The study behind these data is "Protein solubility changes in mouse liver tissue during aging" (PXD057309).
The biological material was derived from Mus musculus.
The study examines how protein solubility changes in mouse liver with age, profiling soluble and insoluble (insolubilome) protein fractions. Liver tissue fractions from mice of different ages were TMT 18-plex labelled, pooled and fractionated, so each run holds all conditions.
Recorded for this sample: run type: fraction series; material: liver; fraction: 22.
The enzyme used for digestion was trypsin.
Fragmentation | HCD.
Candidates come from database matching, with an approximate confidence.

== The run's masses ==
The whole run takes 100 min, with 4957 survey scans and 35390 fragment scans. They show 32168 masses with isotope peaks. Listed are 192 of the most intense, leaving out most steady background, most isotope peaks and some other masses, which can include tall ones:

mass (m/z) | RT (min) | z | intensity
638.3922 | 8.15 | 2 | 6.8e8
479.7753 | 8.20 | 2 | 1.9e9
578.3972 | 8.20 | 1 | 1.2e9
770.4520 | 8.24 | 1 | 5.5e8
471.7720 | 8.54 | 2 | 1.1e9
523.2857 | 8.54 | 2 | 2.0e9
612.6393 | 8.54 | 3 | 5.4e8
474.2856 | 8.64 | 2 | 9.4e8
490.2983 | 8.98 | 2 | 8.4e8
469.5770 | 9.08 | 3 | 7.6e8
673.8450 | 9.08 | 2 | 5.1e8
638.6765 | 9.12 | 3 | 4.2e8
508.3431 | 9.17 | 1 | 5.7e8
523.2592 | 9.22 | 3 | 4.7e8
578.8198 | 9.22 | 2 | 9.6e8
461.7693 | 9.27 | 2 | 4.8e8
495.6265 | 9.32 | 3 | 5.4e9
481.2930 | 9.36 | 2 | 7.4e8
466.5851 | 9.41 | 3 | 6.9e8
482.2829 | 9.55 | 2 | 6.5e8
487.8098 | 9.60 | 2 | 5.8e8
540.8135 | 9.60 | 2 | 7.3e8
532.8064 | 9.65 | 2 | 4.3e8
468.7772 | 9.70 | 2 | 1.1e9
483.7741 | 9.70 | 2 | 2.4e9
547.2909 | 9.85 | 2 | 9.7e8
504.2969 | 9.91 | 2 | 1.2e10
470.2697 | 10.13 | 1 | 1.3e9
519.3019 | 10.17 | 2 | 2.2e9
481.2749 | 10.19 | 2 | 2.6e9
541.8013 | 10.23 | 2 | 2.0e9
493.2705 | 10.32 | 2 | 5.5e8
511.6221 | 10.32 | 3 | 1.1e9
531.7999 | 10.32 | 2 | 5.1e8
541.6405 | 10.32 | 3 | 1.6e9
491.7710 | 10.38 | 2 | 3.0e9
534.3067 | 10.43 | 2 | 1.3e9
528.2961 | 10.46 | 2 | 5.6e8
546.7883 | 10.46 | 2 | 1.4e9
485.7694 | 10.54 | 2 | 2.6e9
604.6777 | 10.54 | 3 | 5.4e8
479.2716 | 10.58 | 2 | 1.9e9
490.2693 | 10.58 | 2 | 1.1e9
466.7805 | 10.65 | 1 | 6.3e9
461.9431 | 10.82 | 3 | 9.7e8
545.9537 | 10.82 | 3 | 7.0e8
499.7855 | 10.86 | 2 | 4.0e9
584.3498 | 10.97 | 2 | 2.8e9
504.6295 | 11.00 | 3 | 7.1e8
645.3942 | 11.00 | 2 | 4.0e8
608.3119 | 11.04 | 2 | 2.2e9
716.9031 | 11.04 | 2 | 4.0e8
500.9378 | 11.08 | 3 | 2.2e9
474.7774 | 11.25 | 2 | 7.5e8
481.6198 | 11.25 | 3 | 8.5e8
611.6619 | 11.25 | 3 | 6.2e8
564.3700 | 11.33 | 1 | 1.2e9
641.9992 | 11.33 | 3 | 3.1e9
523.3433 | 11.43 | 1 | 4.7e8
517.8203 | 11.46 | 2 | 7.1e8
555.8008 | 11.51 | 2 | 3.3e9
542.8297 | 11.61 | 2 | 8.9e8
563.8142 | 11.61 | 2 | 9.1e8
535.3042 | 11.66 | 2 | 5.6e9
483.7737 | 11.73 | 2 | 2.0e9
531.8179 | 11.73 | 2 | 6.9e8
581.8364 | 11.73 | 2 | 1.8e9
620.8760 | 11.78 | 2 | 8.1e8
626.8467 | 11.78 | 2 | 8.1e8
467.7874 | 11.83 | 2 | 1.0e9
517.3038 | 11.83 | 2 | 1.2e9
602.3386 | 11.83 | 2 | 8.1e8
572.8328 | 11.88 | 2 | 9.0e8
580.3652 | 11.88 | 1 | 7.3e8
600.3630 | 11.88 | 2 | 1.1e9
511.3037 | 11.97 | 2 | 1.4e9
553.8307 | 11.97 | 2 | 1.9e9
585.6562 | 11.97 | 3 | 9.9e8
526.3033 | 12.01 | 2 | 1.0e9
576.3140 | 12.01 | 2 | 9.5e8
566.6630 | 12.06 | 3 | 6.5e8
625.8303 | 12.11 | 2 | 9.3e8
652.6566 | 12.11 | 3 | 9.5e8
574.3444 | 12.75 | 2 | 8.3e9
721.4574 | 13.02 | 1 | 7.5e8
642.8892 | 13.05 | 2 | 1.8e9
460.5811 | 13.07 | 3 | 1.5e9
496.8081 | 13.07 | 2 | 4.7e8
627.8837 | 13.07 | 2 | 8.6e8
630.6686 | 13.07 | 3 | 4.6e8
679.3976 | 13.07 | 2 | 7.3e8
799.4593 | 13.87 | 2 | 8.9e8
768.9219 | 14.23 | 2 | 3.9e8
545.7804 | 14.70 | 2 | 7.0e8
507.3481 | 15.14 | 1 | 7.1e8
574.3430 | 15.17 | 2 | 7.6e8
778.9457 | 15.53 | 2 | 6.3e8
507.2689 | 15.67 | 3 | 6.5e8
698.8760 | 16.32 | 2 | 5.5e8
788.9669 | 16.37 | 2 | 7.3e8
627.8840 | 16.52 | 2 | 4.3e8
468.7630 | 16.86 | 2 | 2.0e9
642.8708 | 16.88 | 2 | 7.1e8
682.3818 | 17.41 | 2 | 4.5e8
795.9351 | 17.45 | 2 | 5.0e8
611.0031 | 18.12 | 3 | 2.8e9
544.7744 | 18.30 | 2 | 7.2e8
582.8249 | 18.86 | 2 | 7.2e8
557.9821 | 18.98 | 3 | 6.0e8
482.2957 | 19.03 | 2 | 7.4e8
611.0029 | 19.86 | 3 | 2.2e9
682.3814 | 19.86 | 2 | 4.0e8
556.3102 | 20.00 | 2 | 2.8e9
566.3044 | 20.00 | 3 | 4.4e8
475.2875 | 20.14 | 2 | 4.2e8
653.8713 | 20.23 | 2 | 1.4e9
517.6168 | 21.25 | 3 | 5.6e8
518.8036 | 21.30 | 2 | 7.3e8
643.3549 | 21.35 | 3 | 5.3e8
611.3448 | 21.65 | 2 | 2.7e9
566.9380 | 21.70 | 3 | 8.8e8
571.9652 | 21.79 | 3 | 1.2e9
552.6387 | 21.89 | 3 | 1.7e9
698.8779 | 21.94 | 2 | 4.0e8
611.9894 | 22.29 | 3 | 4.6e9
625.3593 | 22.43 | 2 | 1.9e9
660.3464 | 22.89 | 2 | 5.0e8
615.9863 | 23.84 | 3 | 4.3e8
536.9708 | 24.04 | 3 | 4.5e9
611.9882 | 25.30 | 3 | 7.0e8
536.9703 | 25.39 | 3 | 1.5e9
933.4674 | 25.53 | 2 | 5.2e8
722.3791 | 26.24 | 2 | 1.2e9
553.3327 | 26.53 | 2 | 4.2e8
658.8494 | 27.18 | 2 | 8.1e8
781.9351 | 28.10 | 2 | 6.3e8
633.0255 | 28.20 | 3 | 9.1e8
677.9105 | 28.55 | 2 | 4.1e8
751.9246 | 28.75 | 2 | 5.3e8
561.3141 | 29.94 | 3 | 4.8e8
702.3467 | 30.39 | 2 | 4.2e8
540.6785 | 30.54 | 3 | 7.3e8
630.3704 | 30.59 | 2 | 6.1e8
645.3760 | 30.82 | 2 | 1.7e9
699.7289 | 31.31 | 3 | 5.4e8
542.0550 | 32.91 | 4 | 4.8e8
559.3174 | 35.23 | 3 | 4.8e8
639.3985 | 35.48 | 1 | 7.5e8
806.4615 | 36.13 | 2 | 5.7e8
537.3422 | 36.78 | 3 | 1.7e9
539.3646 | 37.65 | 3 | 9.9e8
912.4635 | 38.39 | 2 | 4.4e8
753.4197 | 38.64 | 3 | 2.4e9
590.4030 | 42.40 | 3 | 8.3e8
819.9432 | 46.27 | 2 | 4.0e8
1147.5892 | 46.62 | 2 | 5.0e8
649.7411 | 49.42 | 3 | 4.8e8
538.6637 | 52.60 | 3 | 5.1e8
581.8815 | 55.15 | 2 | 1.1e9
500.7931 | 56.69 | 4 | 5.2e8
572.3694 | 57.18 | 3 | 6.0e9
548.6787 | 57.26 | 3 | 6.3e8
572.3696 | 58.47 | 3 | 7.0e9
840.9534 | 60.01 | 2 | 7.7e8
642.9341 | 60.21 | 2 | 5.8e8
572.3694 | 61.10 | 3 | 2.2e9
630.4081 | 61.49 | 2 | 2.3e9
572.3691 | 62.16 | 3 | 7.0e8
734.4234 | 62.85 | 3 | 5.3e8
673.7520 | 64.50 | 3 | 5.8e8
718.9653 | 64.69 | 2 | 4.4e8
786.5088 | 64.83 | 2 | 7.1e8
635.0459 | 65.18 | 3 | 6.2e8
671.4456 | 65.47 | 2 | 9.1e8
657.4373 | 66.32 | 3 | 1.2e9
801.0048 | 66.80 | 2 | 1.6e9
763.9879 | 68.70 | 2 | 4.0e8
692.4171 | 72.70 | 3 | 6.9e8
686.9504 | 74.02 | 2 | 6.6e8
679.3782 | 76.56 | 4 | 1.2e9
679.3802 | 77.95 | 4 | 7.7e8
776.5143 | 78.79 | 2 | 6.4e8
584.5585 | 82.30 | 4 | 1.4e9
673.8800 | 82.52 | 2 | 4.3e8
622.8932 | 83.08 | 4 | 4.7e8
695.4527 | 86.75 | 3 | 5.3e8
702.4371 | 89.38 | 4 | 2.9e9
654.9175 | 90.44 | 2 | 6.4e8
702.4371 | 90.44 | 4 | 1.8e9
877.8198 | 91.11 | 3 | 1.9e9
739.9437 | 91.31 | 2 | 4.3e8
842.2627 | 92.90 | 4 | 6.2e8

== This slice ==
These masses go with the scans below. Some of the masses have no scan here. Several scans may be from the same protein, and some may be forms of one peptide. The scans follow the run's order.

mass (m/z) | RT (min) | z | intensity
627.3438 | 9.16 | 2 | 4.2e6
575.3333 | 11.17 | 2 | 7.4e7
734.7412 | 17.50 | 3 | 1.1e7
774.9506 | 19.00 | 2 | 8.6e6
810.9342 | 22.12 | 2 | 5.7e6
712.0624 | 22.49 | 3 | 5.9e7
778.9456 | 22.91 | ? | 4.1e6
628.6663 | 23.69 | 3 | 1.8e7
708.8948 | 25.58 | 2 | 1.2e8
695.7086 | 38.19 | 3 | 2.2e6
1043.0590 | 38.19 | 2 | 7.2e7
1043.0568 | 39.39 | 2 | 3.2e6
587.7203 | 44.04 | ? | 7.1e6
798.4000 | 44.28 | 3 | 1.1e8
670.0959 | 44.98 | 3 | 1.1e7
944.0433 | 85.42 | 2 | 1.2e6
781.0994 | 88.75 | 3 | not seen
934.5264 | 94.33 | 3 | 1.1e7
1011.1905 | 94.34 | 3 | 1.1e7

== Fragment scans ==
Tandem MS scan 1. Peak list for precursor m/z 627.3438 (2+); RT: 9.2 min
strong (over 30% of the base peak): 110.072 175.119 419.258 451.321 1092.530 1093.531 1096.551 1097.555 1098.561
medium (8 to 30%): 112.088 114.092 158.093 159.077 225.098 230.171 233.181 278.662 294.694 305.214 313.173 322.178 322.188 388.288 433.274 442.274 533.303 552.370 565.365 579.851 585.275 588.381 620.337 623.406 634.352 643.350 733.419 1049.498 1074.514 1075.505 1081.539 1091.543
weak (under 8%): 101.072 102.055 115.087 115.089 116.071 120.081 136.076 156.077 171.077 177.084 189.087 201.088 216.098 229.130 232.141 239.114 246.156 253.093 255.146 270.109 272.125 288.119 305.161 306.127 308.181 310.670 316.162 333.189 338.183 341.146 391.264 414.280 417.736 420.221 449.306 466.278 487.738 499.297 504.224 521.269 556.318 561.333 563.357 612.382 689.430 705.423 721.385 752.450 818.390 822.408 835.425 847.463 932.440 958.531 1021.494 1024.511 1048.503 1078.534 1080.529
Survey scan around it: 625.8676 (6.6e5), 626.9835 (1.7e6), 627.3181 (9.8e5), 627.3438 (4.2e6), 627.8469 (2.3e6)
Peak annotations: 175.119 = y1 +R; 246.156 = y2 +A; 333.189 = y3 +S; 420.221 = y4 +S; 521.269 = y5 +T; 634.352 = y6 +I; 721.385 = y7 +S; 835.425 = y8 +N; 419.258 = b1 +[TMTpro]-N; 533.303 = b2 +N; 620.337 = b3 +S; 733.419 = b4 +I; 158.093 = y1-NH3; 229.130 = y2-NH3; 316.162 = y3-NH3; 391.264 = a1; 705.423 = a4; 112.088 = immonium R-NH3; 305.214 = whole tag
Candidate: [TMTpro]-NNSITSSAR
Chance of being right: 99%
Other contenders: none in contention

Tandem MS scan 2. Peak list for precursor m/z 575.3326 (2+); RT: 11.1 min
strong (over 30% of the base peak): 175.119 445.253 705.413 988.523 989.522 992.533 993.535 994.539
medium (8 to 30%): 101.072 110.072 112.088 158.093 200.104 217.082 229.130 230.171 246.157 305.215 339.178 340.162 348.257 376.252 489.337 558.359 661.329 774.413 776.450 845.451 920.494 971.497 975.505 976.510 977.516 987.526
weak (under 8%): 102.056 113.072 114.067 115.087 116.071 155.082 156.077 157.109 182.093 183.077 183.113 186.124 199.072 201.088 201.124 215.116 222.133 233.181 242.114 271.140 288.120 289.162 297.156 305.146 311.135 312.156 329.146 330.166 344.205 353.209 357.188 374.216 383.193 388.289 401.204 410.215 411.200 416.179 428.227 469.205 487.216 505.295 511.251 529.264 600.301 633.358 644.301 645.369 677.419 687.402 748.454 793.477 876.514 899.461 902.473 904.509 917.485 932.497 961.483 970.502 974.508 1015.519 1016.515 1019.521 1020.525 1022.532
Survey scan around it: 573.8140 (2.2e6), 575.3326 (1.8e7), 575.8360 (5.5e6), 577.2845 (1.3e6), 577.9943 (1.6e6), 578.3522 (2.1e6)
Peak annotations: 175.119 = y1 +R; 246.157 = y2 +A; 374.216 = y3 +Q; 445.253 = y4 +A; 661.329 = y6 +SE; 774.413 = y7 +L; 376.252 = b1 +[TMTpro]-A; 489.337 = b2 +L; 705.413 = b4 +SE; 776.450 = b5 +A; 904.509 = b6 +Q; 157.109 = y1-H2O; 158.093 = y1-NH3; 229.130 = y2-NH3; 357.188 = y3-NH3; 428.227 = y4-NH3; 644.301 = y6-NH3; 558.359 = b3-H2O; 687.402 = b4-H2O; 348.257 = a1; 677.419 = a4; 748.454 = a5; 876.514 = a6; 271.140 = int(AQA); 288.120 = int(SEA); 311.135 = int(EAQ-H2O); 312.156 = int(LSE-H2O); 329.146 = int(EAQ); 330.166 = int(LSE); 401.204 = int(LSEA); 416.179 = int(SEAQ); 101.072 = immonium Q; 102.056 = immonium E; 112.088 = immonium R-NH3; 305.215 = whole tag
Candidate: [TMTpro]-ALSEAQAR
Chance of being right: 99%
Other contenders: none in contention

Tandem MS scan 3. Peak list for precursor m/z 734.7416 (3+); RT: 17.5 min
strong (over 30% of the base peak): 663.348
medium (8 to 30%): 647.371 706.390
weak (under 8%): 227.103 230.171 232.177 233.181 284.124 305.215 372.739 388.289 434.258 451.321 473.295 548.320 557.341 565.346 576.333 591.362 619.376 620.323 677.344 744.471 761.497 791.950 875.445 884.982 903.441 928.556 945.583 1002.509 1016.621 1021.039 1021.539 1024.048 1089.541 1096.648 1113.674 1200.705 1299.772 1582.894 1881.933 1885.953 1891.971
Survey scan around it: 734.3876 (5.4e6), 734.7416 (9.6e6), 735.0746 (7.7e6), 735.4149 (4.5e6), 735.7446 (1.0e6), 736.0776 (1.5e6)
Peak annotations: 451.321 = y1 +K[TMTpro]; 761.497 = y4 +PGR; 945.583 = y6 +PS; 473.295 = y6 2+; 1016.621 = y7 +A; 1113.674 = y8 +P; 557.341 = y8 2+; 1200.705 = y9 +S; 1299.772 = y10 +V; 1582.894 = y13 +GPE; 791.950 = y13 2+; 884.982 = y15 2+ +GE; 434.258 = b1 +[TMTpro]-E; 620.323 = b3 +GE; 677.344 = b4 +G; 903.441 = b6 +PE; 1002.509 = b7 +V; 1089.541 = b8 +S; 744.471 = y4-NH3; 372.739 = y4-NH3 2+; 928.556 = y6-NH3; 1096.648 = y8-NH3; 875.445 = a6; 284.124 = int(EGP); 305.215 = whole tag
Candidate: [TMTpro]-EGEGPEVSPAPSPGRK[TMTpro]
Chance of being right: 99%
Other contenders: none in contention

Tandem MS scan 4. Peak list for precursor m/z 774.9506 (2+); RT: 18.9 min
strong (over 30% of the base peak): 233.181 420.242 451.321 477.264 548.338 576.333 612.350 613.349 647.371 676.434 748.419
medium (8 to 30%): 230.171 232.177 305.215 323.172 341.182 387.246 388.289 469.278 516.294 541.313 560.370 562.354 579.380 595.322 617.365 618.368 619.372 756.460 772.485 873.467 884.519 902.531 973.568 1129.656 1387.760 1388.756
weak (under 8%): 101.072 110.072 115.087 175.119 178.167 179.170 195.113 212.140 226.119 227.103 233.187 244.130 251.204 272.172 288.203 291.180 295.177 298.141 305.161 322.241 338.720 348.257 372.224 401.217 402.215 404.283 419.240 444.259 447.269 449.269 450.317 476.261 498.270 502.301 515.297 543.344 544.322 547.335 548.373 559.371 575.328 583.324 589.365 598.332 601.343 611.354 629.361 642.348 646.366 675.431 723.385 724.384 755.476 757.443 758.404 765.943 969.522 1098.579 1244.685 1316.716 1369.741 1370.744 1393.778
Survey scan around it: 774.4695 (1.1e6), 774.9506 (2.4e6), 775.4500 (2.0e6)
Peak annotations: 451.321 = y1 +K[TMTpro]; 579.380 = y2 +Q; 676.434 = y3 +P; 387.246 = y4 2+ +P; 902.531 = y5 +E; 973.568 = y6 +A; 1129.656 = y8 +GV; 420.242 = b1 +[TMTpro]-D; 477.264 = b2 +G; 576.333 = b3 +V; 647.371 = b4 +A; 873.467 = b6 +EP; 1098.579 = b8 +PQ; 562.354 = y2-NH3; 755.476 = y4-H2O; 756.460 = y4-NH3; 884.519 = y5-H2O; 629.361 = b4-H2O; 758.404 = b5-H2O; 449.269 = a2; 548.338 = a3; 619.372 = a4; 765.943 = precursor-H2O 2+; 195.113 = int(PP); 226.119 = int(PQ); 227.103 = int(EP); 298.141 = int(AEP); 323.172 = int(PPQ); 101.072 = immonium Q; 305.215 = whole tag
Candidate: [TMTpro]-DGVAEPPQK[TMTpro]
Chance of being right: 99%
Other contenders: none in contention

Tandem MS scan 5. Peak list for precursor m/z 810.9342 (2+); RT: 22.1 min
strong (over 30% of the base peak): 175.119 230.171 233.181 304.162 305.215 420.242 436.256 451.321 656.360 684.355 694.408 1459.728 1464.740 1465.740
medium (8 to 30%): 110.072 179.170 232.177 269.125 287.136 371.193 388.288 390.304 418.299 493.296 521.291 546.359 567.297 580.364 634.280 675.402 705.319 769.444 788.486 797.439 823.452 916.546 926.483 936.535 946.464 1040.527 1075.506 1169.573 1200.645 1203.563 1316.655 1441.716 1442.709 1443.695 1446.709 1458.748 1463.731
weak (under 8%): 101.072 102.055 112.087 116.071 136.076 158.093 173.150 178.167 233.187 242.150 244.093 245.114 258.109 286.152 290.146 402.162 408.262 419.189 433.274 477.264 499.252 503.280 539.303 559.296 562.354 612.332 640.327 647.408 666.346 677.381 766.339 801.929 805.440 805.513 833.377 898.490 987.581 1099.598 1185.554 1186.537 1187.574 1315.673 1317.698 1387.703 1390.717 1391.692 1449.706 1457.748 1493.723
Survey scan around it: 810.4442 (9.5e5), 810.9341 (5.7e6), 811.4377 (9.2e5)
Peak annotations: 175.119 = y1 +R; 304.162 = y2 +E; 419.189 = y3 +D; 634.280 = y5 +SQ; 705.319 = y6 +A; 833.377 = y7 +Q; 946.464 = y8 +L; 1075.506 = y9 +E; 1203.563 = y10 +Q; 418.299 = b1 +[TMTpro]-I; 546.359 = b2 +Q; 675.402 = b3 +E; 788.486 = b4 +L; 916.546 = b5 +Q; 987.581 = b6 +A; 1317.698 = b9 +SQD; 158.093 = y1-NH3; 286.152 = y2-H2O; 287.136 = y2-NH3; 402.162 = y3-NH3; 1185.554 = y10-H2O; 1186.537 = y10-NH3; 390.304 = a1; 647.408 = a3; 801.929 = precursor-H2O 2+; 371.193 = int(QEL); 499.252 = int(QELQ); 101.072 = immonium Q; 102.055 = immonium E; 112.087 = immonium R-NH3; 305.215 = whole tag
Candidate: [TMTpro]-IQELQASQDER
Chance of being right: 99%
Other contenders: none in contention

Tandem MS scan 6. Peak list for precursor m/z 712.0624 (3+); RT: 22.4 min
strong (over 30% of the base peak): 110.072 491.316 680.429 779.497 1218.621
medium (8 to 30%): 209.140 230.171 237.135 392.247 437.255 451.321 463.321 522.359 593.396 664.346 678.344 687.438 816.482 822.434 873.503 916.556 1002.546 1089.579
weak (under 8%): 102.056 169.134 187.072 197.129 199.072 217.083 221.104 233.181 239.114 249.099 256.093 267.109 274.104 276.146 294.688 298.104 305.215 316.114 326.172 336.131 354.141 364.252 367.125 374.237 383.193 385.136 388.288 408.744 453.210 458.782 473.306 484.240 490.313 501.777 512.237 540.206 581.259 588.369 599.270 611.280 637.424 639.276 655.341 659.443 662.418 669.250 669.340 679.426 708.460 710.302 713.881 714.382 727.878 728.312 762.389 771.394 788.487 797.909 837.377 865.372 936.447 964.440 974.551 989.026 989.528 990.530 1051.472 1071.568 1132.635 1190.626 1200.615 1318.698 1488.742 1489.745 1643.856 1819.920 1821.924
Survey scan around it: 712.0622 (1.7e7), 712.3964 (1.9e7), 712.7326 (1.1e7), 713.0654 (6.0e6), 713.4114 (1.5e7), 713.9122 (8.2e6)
Peak annotations: 451.321 = y1 +K[TMTpro]; 522.359 = y2 +A; 593.396 = y3 +A; 680.429 = y4 +S; 779.497 = y5 +V; 916.556 = y6 +H; 458.782 = y6 2+; 1132.635 = y8 +SE; 1318.698 = y10 +GE; 1643.856 = y13 +PVE; 822.434 = y13 2+; 392.247 = b1 +[TMTpro]-S; 491.316 = b2 +V; 588.369 = b3 +P; 687.438 = b4 +V; 816.482 = b5 +E; 873.503 = b6 +G; 1002.546 = b7 +E; 1089.579 = b8 +S; 1218.621 = b9 +E; 678.344 = b10 2+ +H; 727.878 = b11 2+ +V; 771.394 = b12 2+ +S; 662.418 = y4-H2O; 473.306 = b2-H2O; 1071.568 = b8-H2O; 1200.615 = b9-H2O; 669.340 = b10-H2O 2+; 762.389 = b12-H2O 2+; 797.909 = b13-H2O 2+; 364.252 = a1; 463.321 = a2; 659.443 = a4; 788.487 = a5; 974.551 = a7; 1190.626 = a9; 169.134 = int(VP-CO); 187.072 = int(EG); 197.129 = int(VP); 199.072 = int(ES-H2O); 209.140 = int(HV-CO); 217.083 = int(ES); 237.135 = int(HV); 239.114 = int(EH-CO); 249.099 = int(EH-H2O); 256.093 = int(GES-H2O); 267.109 = int(EH); 274.104 = int(GES); 298.104 = int(EGE-H2O); 316.114 = int(EGE); 326.172 = int(PVE); 336.131 = int(SEH-H2O); 354.141 = int(SEH); 383.193 = int(PVEG); 453.210 = int(SEHV); 512.237 = int(PVEGE); 599.270 = int(PVEGES); 102.056 = immonium E; 110.072 = immonium H; 305.215 = whole tag
Candidate: [TMTpro]-SVPVEGESEHVSAAK[TMTpro]
Chance of being right: 99%
Other contenders: none in contention

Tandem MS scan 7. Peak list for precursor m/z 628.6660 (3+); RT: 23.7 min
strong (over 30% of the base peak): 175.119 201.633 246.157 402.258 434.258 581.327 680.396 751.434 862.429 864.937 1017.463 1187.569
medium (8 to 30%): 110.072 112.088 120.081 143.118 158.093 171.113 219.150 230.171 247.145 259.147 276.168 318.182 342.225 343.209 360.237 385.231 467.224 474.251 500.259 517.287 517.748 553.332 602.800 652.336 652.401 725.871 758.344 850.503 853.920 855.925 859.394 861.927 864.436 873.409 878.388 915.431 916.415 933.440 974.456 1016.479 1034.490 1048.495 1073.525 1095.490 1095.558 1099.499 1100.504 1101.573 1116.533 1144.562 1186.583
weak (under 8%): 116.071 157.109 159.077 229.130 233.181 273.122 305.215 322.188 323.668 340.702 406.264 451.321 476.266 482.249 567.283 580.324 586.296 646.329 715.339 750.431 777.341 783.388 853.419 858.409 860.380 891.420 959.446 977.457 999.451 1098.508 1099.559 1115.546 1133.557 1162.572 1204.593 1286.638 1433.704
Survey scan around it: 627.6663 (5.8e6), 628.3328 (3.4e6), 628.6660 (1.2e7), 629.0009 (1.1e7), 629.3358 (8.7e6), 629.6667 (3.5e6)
Peak annotations: 175.119 = y1 +R; 246.157 = y2 +A; 402.258 = y3 +R; 201.633 = y3 2+; 517.287 = y4 +D; 259.147 = y4 2+; 646.329 = y5 +E; 323.668 = y5 2+; 933.440 = y8 +GTE; 467.224 = y8 2+; 1034.490 = y9 +T; 517.748 = y9 2+; 1133.557 = y10 +V; 567.283 = y10 2+; 1204.593 = y11 +A; 602.800 = y11 2+; 652.336 = y12 2+ +V; 725.871 = y13 2+ +F; 434.258 = b1 +[TMTpro]-E; 581.327 = b2 +F; 680.396 = b3 +V; 751.434 = b4 +A; 850.503 = b5 +V; 157.109 = y1-H2O; 158.093 = y1-NH3; 229.130 = y2-NH3; 385.231 = y3-NH3; 500.259 = y4-NH3; 758.344 = y6-NH3; 858.409 = y7-H2O; 859.394 = y7-NH3; 915.431 = y8-H2O; 916.415 = y8-NH3; 1016.479 = y9-H2O; 1017.463 = y9-NH3; 1115.546 = y10-H2O; 1116.533 = y10-NH3; 1186.583 = y11-H2O; 1187.569 = y11-NH3; 1286.638 = y12-NH3; 1433.704 = y13-NH3; 406.264 = a1; 553.332 = a2; 652.401 = a3; 143.118 = int(VA-CO); 159.077 = int(TG); 171.113 = int(VA); 219.150 = int(FV-CO); 247.145 = int(FV); 318.182 = int(FVA); 112.088 = immonium R-NH3; 120.081 = immonium F; 305.215 = whole tag
Candidate: [TMTpro]-EFVAVTGTEEDRAR
Chance of being right: 99%
Other contenders: none in contention

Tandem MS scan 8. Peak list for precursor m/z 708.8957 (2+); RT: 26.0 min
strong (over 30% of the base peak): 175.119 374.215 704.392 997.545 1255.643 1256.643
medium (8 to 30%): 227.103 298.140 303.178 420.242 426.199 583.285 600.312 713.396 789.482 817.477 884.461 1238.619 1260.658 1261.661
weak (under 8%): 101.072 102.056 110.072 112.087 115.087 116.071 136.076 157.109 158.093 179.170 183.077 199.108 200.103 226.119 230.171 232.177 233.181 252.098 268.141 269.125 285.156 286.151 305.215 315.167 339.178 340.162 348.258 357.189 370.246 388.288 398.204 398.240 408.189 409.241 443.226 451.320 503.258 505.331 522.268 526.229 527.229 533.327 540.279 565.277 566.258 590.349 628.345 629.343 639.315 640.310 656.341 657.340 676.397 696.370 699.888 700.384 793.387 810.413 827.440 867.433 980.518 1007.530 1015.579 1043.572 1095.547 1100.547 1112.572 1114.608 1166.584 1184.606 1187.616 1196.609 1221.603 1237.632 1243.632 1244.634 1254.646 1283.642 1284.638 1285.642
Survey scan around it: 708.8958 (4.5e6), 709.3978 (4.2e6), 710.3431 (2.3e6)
Peak annotations: 175.119 = y1 +R; 303.178 = y2 +Q; 374.215 = y3 +A; 503.258 = y4 +E; 600.312 = y5 +P; 713.396 = y6 +L; 827.440 = y7 +N; 884.461 = y8 +G; 997.545 = y9 +L; 420.242 = b1 +[TMTpro]-D; 533.327 = b2 +L; 590.349 = b3 +G; 704.392 = b4 +N; 817.477 = b5 +L; 1043.572 = b7 +PE; 1114.608 = b8 +A; 157.109 = y1-H2O; 158.093 = y1-NH3; 286.151 = y2-NH3; 357.189 = y3-NH3; 583.285 = y5-NH3; 696.370 = y6-NH3; 810.413 = y7-NH3; 867.433 = y8-NH3; 980.518 = y9-NH3; 505.331 = a2; 676.397 = a4; 789.482 = a5; 1015.579 = a7; 699.888 = precursor-H2O 2+; 700.384 = precursor-NH3 2+; 199.108 = int(PE-CO); 200.103 = int(AQ); 227.103 = int(PE); 285.156 = int(LGN); 298.140 = int(PEA); 398.240 = int(LGNL); 426.199 = int(PEAQ); 101.072 = immonium Q; 102.056 = immonium E; 112.087 = immonium R-NH3; 305.215 = whole tag
Candidate: [TMTpro]-DLGNLPEAQR
Chance of being right: 99%
Other contenders: none in contention

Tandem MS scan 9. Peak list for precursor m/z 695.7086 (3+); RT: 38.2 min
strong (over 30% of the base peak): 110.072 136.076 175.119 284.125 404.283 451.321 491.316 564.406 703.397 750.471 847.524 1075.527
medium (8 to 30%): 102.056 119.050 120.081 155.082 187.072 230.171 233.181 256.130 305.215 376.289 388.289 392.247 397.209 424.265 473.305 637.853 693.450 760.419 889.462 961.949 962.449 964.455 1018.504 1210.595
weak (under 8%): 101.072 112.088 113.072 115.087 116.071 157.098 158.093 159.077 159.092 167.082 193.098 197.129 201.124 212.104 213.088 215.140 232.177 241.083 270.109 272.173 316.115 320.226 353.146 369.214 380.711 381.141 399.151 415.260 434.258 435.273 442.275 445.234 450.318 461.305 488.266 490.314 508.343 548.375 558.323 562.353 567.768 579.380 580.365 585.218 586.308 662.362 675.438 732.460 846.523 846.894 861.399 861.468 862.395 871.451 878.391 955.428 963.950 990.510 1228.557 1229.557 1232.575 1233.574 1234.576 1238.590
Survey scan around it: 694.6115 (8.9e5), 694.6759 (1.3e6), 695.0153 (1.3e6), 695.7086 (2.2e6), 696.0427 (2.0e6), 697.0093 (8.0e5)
Peak annotations: 451.321 = y1 +K[TMTpro]; 564.406 = y2 +L; 693.450 = y3 +E; 750.471 = y4 +G; 847.524 = y5 +P; 424.265 = y5 2+; 404.283 = b1 +[TMTpro]-V; 491.316 = b2 +S; 703.397 = b4 +PD; 760.419 = b5 +G; 889.462 = b6 +E; 1018.504 = b7 +E; 1075.527 = b8 +G; 1238.590 = b9 +Y; 675.438 = y3-H2O; 732.460 = y4-H2O; 415.260 = y5-H2O 2+; 473.305 = b2-H2O; 871.451 = b6-H2O; 376.289 = a1; 861.468 = a6; 990.510 = a7; 1210.595 = a9; 155.082 = int(PG); 159.077 = int(GE-CO); 187.072 = int(GE); 213.088 = int(PD); 270.109 = int(PDG); 284.125 = int(PGE); 316.115 = int(GEE); 397.209 = int(PGEL); 399.151 = int(PDGE); 585.218 = int(PDGEEG); 102.056 = immonium E; 136.076 = immonium Y; 305.215 = whole tag
Candidate: [TMTpro]-VSPDGEEGYPGELK[TMTpro]
Chance of being right: 99%
Other contenders: none in contention

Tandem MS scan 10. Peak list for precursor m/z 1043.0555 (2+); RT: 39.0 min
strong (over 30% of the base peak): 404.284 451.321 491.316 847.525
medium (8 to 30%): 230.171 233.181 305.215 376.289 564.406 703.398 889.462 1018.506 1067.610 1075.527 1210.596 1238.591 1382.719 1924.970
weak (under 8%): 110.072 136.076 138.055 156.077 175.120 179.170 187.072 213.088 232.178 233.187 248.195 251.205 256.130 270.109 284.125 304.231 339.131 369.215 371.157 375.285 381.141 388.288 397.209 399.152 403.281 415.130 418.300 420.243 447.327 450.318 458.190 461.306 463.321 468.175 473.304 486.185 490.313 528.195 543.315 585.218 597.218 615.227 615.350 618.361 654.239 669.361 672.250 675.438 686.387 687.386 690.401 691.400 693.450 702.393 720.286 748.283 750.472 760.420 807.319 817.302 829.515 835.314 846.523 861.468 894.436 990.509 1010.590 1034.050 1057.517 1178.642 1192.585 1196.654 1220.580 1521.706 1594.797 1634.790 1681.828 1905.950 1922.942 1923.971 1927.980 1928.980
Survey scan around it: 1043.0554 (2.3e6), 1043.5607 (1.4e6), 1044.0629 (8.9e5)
Same neutral mass as scan 9, at another charge. Recurring here: scan 9's b7, b8, b9, y1, y2, y3, y4 and y5.
Peak annotations: 451.321 = y1 +K[TMTpro]; 564.406 = y2 +L; 693.450 = y3 +E; 750.472 = y4 +G; 847.525 = y5 +P; 1010.590 = y6 +Y; 1067.610 = y7 +G; 1196.654 = y8 +E; 1382.719 = y10 +GE; 1594.797 = y12 +PD; 1681.828 = y13 +S; 404.284 = b1 +[TMTpro]-V; 491.316 = b2 +S; 703.398 = b4 +PD; 760.420 = b5 +G; 889.462 = b6 +E; 1018.506 = b7 +E; 1075.527 = b8 +G; 1238.591 = b9 +Y; 1521.706 = b12 +PGE; 1634.790 = b13 +L; 675.438 = y3-H2O; 829.515 = y5-H2O; 1178.642 = y8-H2O; 473.304 = b2-H2O; 1057.517 = b8-H2O; 1220.580 = b9-H2O; 376.289 = a1; 463.321 = a2; 861.468 = a6; 990.509 = a7; 1210.596 = a9; 1034.050 = precursor-H2O 2+; 187.072 = int(GE); 213.088 = int(PD); 270.109 = int(PDG); 284.125 = int(PGE); 397.209 = int(PGEL); 399.152 = int(PDGE); 528.195 = int(PDGEE); 585.218 = int(PDGEEG); 136.076 = immonium Y; 305.215 = whole tag
Candidate: [TMTpro]-VSPDGEEGYPGELK[TMTpro]
Chance of being right: 99%
Other contenders: none in contention

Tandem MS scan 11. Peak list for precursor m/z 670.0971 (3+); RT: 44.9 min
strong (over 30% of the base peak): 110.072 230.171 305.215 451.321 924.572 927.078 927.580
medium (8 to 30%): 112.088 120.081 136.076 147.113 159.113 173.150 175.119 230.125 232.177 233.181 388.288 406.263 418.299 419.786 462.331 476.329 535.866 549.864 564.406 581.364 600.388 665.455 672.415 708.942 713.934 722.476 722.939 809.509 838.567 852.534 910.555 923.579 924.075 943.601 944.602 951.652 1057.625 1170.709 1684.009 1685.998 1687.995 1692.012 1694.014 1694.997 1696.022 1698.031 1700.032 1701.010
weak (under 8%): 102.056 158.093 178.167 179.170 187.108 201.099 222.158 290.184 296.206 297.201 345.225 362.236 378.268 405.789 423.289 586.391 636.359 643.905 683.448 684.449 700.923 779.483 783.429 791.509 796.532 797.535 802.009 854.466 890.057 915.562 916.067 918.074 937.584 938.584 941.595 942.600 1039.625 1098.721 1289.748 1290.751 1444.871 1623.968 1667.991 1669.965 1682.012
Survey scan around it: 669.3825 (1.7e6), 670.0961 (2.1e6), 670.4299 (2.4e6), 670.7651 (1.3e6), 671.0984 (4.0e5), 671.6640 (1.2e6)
Peak annotations: 451.321 = y1 +K[TMTpro]; 564.406 = y2 +I; 665.455 = y3 +T; 722.476 = y4 +G; 809.509 = y5 +S; 910.555 = y6 +T; 1057.625 = y7 +F; 1170.709 = y8 +L; 802.009 = y9 2+ +K[TMTpro]; 406.263 = b1 +[TMTpro]-T; 838.567 = b2 +K[TMTpro]; 419.786 = b2 2+; 951.652 = b3 +L; 476.329 = b3 2+; 1098.721 = b4 +F; 549.864 = b4 2+; 600.388 = b5 2+ +T; 643.905 = b6 2+ +S; 672.415 = b7 2+ +G; 1444.871 = b8 +T; 722.939 = b8 2+; 779.483 = b9 2+ +I; 713.934 = b8-H2O 2+; 378.268 = a1; 120.081 = immonium F; 305.215 = whole tag
Candidate: [TMTpro]-TK[TMTpro]LFTSGTIK[TMTpro]
Chance of being right: 99%
Other contenders: none in contention

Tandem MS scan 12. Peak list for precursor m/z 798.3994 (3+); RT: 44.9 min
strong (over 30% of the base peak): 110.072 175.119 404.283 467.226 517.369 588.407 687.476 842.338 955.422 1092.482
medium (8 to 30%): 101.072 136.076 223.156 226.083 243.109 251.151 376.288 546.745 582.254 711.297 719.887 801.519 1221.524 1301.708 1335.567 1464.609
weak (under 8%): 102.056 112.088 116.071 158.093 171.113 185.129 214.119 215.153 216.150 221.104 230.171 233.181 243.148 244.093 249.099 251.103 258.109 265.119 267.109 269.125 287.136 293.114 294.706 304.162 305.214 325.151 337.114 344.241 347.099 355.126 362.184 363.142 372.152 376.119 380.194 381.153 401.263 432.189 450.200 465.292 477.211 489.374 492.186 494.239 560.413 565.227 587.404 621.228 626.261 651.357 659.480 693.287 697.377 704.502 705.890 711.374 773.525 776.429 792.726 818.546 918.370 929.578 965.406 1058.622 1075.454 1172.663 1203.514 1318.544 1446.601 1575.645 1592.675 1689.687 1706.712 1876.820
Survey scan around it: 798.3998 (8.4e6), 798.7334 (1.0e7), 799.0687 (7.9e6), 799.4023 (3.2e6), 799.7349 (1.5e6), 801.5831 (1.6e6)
Peak annotations: 175.119 = y1 +R; 304.162 = y2 +E; 467.226 = y3 +Y; 582.254 = y4 +D; 711.297 = y5 +E; 842.338 = y6 +M; 955.422 = y7 +L; 1092.482 = y8 +H; 546.745 = y8 2+; 1221.524 = y9 +E; 1335.567 = y10 +N; 1464.609 = y11 +E; 1592.675 = y12 +Q; 1706.712 = y13 +N; 1876.820 = y15 +AV; 404.283 = b1 +[TMTpro]-V; 517.369 = b2 +L; 588.407 = b3 +A; 687.476 = b4 +V; 801.519 = b5 +N; 929.578 = b6 +Q; 1058.622 = b7 +E; 1172.663 = b8 +N; 1301.708 = b9 +E; 719.887 = b10 2+ +H; 776.429 = b11 2+ +L; 158.093 = y1-NH3; 287.136 = y2-NH3; 450.200 = y3-NH3; 565.227 = y4-NH3; 693.287 = y5-H2O; 1075.454 = y8-NH3; 1203.514 = y9-H2O; 1318.544 = y10-NH3; 1446.601 = y11-H2O; 1575.645 = y12-NH3; 1689.687 = y13-NH3; 711.374 = b10-NH3 2+; 376.288 = a1; 489.374 = a2; 560.413 = a3; 659.480 = a4; 773.525 = a5; 792.726 = precursor-NH3 3+; 171.113 = int(AV); 185.129 = int(LA); 214.119 = int(VN); 223.156 = int(HL-CO); 226.083 = int(EN-H2O); 243.109 = int(NQ); 244.093 = int(EN); 249.099 = int(EH-H2O); 251.151 = int(HL); 258.109 = int(QE); 265.119 = int(YE-CO); 267.109 = int(EH); 293.114 = int(YE); 362.184 = int(EHL-H2O); 363.142 = int(NEH-H2O); 372.152 = int(NQE); 376.119 = int(MED); 380.194 = int(EHL); 381.153 = int(NEH); 494.239 = int(NEHL); 101.072 = immonium Q; 102.056 = immonium E; 110.072 = immonium H; 112.088 = immonium R-NH3; 136.076 = immonium Y; 305.214 = whole tag
Candidate: [TMTpro]-VLAVNQENEHLMEDYER
Chance of being right: 99%
Other contenders: none in contention

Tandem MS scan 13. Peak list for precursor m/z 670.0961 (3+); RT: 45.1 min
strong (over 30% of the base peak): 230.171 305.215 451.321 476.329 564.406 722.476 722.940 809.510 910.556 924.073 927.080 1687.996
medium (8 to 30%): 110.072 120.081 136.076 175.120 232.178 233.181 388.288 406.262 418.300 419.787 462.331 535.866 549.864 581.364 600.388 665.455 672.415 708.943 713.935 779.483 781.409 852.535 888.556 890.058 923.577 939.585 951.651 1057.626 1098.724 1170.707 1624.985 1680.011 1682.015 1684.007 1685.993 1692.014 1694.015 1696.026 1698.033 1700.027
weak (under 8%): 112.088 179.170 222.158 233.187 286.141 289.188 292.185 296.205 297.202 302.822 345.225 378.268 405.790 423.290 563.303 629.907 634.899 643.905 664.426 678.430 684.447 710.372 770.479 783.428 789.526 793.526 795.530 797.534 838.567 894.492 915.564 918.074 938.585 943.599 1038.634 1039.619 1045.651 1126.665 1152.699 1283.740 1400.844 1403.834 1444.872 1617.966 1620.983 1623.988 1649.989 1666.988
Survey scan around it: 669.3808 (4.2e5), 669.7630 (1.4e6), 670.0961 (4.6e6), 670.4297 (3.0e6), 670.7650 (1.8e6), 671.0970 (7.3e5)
The same precursor as scan 11 and at about the same time. Recurring here: scan 11's y1, y2, y3, y4, y5, y6, y7 and y8.
Peak annotations: 451.321 = y1 +K[TMTpro]; 564.406 = y2 +I; 665.455 = y3 +T; 722.476 = y4 +G; 809.510 = y5 +S; 910.556 = y6 +T; 1057.626 = y7 +F; 1170.707 = y8 +L; 406.262 = b1 +[TMTpro]-T; 838.567 = b2 +K[TMTpro]; 419.787 = b2 2+; 951.651 = b3 +L; 476.329 = b3 2+; 1098.724 = b4 +F; 549.864 = b4 2+; 600.388 = b5 2+ +T; 643.905 = b6 2+ +S; 672.415 = b7 2+ +G; 1444.872 = b8 +T; 722.940 = b8 2+; 779.483 = b9 2+ +I; 1039.619 = y7-H2O; 1152.699 = y8-H2O; 634.899 = b6-H2O 2+; 713.935 = b8-H2O 2+; 770.479 = b9-H2O 2+; 378.268 = a1; 664.426 = precursor-NH3 3+; 120.081 = immonium F; 305.215 = whole tag
Candidate: [TMTpro]-TK[TMTpro]LFTSGTIK[TMTpro]
Chance of being right: 99%
Other contenders: none in contention

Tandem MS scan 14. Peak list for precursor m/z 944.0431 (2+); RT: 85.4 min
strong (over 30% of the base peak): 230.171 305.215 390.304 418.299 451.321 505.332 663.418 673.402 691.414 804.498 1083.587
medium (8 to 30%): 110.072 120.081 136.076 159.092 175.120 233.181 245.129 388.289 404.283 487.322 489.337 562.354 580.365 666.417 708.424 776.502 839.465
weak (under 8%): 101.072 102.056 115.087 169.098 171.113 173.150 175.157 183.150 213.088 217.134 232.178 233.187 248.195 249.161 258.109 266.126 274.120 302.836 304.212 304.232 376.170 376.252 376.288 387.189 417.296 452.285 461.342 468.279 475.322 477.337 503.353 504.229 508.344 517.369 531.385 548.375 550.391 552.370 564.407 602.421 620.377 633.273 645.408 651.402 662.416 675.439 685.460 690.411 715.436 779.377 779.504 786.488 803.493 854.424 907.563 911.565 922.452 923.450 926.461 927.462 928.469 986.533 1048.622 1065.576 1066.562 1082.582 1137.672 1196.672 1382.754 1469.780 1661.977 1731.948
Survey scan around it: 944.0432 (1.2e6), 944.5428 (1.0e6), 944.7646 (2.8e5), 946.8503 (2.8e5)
Peak annotations: 451.321 = y1 +K[TMTpro]; 580.365 = y2 +E; 708.424 = y3 +Q; 839.465 = y4 +M; 986.533 = y5 +F; 1083.587 = y6 +P; 1196.672 = y7 +I; 1382.754 = y8 +W; 1469.780 = y9 +S; 418.299 = b1 +[TMTpro]-I; 505.332 = b2 +S; 691.414 = b3 +W; 804.498 = b4 +I; 1048.622 = b6 +PF; 562.354 = y2-H2O; 690.411 = y3-H2O; 1065.576 = y6-H2O; 1066.562 = y6-NH3; 487.322 = b2-H2O; 673.402 = b3-H2O; 786.488 = b4-H2O; 390.304 = a1; 477.337 = a2; 663.418 = a3; 776.502 = a4; 217.134 = int(PF-CO); 245.129 = int(PF); 258.109 = int(QE); 274.120 = int(SW); 376.170 = int(PFM); 504.229 = int(PFMQ); 633.273 = int(PFMQE); 101.072 = immonium Q; 102.056 = immonium E; 120.081 = immonium F; 159.092 = immonium W; 305.215 = whole tag
Candidate: [TMTpro]-ISWIPFMQEK[TMTpro]
Chance of being right: 99%
Other contenders: none in contention

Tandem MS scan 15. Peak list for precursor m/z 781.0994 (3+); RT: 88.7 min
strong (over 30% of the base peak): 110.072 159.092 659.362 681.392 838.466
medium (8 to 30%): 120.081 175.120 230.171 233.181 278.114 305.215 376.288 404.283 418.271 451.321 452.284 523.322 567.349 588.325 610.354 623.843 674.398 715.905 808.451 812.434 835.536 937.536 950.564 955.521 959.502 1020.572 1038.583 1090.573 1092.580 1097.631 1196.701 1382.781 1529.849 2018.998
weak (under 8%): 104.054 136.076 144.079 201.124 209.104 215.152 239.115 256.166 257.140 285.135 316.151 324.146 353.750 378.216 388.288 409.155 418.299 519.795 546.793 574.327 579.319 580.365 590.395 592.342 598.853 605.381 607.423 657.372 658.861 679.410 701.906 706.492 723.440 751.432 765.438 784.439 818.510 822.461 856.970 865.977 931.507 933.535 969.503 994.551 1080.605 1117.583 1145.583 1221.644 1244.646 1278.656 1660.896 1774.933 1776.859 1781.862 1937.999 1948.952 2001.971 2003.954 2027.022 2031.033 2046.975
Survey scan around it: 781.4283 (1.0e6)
Peak annotations: 175.120 = y1 +R; 607.423 = y2 +K[TMTpro]; 706.492 = y3 +V; 353.750 = y3 2+; 835.536 = y4 +E; 418.271 = y4 2+; 950.564 = y5 +D; 1097.631 = y6 +F; 1196.701 = y7 +V; 598.853 = y7 2+; 1382.781 = y8 +W; 1529.849 = y9 +F; 1660.896 = y10 +M; 1774.933 = y11 +N; 1937.999 = y12 +Y; 969.503 = y12 2+; 404.283 = b1 +[TMTpro]-V; 567.349 = b2 +Y; 681.392 = b3 +N; 812.434 = b4 +M; 959.502 = b5 +F; 1145.583 = b6 +W; 1244.646 = b7 +V; 590.395 = y2-NH3; 818.510 = y4-NH3; 933.535 = y5-NH3; 1080.605 = y6-NH3; 376.288 = a1; 784.439 = a4; 931.507 = a5; 1117.583 = a6; 409.155 = int(YNM); 104.054 = immonium M; 120.081 = immonium F; 136.076 = immonium Y; 159.092 = immonium W; 305.215 = whole tag
Candidate: [TMTpro]-VYNMFWVFDEVK[TMTpro]R
Chance of being right: 99%
Other contenders: none in contention

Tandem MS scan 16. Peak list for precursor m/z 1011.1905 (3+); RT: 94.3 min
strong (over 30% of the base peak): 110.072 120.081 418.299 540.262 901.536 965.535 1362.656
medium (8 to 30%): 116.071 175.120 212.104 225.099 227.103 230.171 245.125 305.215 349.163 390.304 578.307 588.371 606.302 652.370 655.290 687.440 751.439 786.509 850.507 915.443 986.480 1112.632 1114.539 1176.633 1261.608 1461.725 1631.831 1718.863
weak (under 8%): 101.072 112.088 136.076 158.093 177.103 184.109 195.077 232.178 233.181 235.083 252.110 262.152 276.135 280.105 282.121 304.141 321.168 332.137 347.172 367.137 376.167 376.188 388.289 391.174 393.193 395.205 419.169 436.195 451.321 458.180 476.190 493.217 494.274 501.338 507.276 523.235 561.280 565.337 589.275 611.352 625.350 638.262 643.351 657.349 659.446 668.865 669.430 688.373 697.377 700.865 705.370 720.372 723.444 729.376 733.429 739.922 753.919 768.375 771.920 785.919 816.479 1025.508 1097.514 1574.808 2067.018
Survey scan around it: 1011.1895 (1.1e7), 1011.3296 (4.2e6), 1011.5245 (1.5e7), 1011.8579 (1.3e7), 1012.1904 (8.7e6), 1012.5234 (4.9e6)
Peak annotations: 175.120 = y1 +R; 262.152 = y2 +S; 393.193 = y3 +M; 540.262 = y4 +F; 655.290 = y5 +D; 768.375 = y6 +I; 915.443 = y7 +F; 986.480 = y8 +A; 1114.539 = y9 +Q; 1261.608 = y10 +F; 1362.656 = y11 +T; 1461.725 = y12 +V; 1574.808 = y13 +L; 1631.831 = y14 +G; 1718.863 = y15 +S; 2067.018 = y18 +PNH; 418.299 = b1 +[TMTpro]-I; 565.337 = b2 +M[Oxidation]; 652.370 = b3 +S; 751.439 = b4 +V; 850.507 = b5 +V; 965.535 = b6 +D; 1176.633 = b8 +PN; 657.349 = b9 2+ +H; 700.865 = b10 2+ +S; 729.376 = b11 2+ +G; 785.919 = b12 2+ +L; 158.093 = y1-NH3; 245.125 = y2-NH3; 376.167 = y3-NH3; 523.235 = y4-NH3; 638.262 = y5-NH3; 1097.514 = y9-NH3; 1025.508 = y18-NH3 2+; 501.338 = b2-CH4SO; 588.371 = b3-CH4SO; 687.440 = b4-CH4SO; 733.429 = b4-H2O; 786.509 = b5-CH4SO; 901.536 = b6-CH4SO; 1112.632 = b8-CH4SO; 720.372 = b11-H2O 2+; 390.304 = a1; 723.444 = a4; 184.109 = int(PN-CO); 212.104 = int(PN); 225.099 = int(HS); 252.110 = int(NH); 276.135 = int(FQ); 282.121 = int(HSG); 347.172 = int(FQA); 349.163 = int(PNH); 376.188 = int(FID); 395.205 = int(HSGL); 436.195 = int(PNHS); 493.217 = int(PNHSG); 606.302 = int(PNHSGL); 101.072 = immonium Q; 110.072 = immonium H; 112.088 = immonium R-NH3; 120.081 = immonium F; 305.215 = whole tag
Candidate: [TMTpro]-IM[Oxidation]SVVDPNHSGLVTFQAFIDFMSR
Chance of being right: 99%
Other contenders: none in contention

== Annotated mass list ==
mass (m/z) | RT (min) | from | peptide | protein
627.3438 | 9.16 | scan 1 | [TMTpro]-NNSITSSAR | Mad1l1
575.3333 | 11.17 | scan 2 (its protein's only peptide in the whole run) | [TMTpro]-ALSEAQAR | Pkn2 (rests on one peptide)
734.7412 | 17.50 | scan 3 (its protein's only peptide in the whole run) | [TMTpro]-EGEGPEVSPAPSPGRK[TMTpro] | Gprin3 (rests on one peptide)
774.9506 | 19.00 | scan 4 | [TMTpro]-DGVAEPPQK[TMTpro] | Stbd1
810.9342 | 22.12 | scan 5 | [TMTpro]-IQELQASQDER | Mad1l1
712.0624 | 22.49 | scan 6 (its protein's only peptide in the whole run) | [TMTpro]-SVPVEGESEHVSAAK[TMTpro] | Uso1 (rests on one peptide)
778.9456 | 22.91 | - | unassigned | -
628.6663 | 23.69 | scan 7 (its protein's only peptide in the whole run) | [TMTpro]-EFVAVTGTEEDRAR | Nsfl1c (rests on one peptide)
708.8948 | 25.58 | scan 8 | [TMTpro]-DLGNLPEAQR | Stbd1
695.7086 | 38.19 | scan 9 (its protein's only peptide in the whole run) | [TMTpro]-VSPDGEEGYPGELK[TMTpro] | Galm (rests on one peptide)
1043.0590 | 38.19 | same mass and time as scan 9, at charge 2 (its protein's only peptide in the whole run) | [TMTpro]-VSPDGEEGYPGELK[TMTpro] | Galm (rests on one peptide)
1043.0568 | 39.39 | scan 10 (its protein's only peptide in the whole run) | [TMTpro]-VSPDGEEGYPGELK[TMTpro] | Galm (rests on one peptide)
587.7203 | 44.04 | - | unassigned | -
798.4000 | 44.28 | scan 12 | [TMTpro]-VLAVNQENEHLMEDYER | Actn4
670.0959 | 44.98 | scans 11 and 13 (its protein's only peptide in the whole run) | [TMTpro]-TK[TMTpro]LFTSGTIK[TMTpro] | Agpat2 (rests on one peptide)
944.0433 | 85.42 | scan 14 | [TMTpro]-ISWIPFMQEK[TMTpro] | Oga
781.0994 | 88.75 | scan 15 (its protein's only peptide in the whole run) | [TMTpro]-VYNMFWVFDEVK[TMTpro]R | Abcd2 (rests on one peptide)
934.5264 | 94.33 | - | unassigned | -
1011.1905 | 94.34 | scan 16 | [TMTpro]-IM[Oxidation]SVVDPNHSGLVTFQAFIDFMSR | Actn4

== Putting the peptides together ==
- Scans 1 and 5: 2 peptides of Mitotic spindle assembly checkpoint protein MAD1 (Mad1l1, Q9WTX8). These scans cover residues 208-218 and 352-360 of its 717 residues.
- Scans 4 and 8: 2 peptides of Starch-binding domain-containing protein 1 (Stbd1, Q8C7E7). These scans cover residues 33-41 and 92-101 of its 338 residues.
- Scans 12 and 16: 2 peptides of Alpha-actinin-4 (Actn4, P57780). These scans cover residues 285-301 and 815-838 of its 912 residues.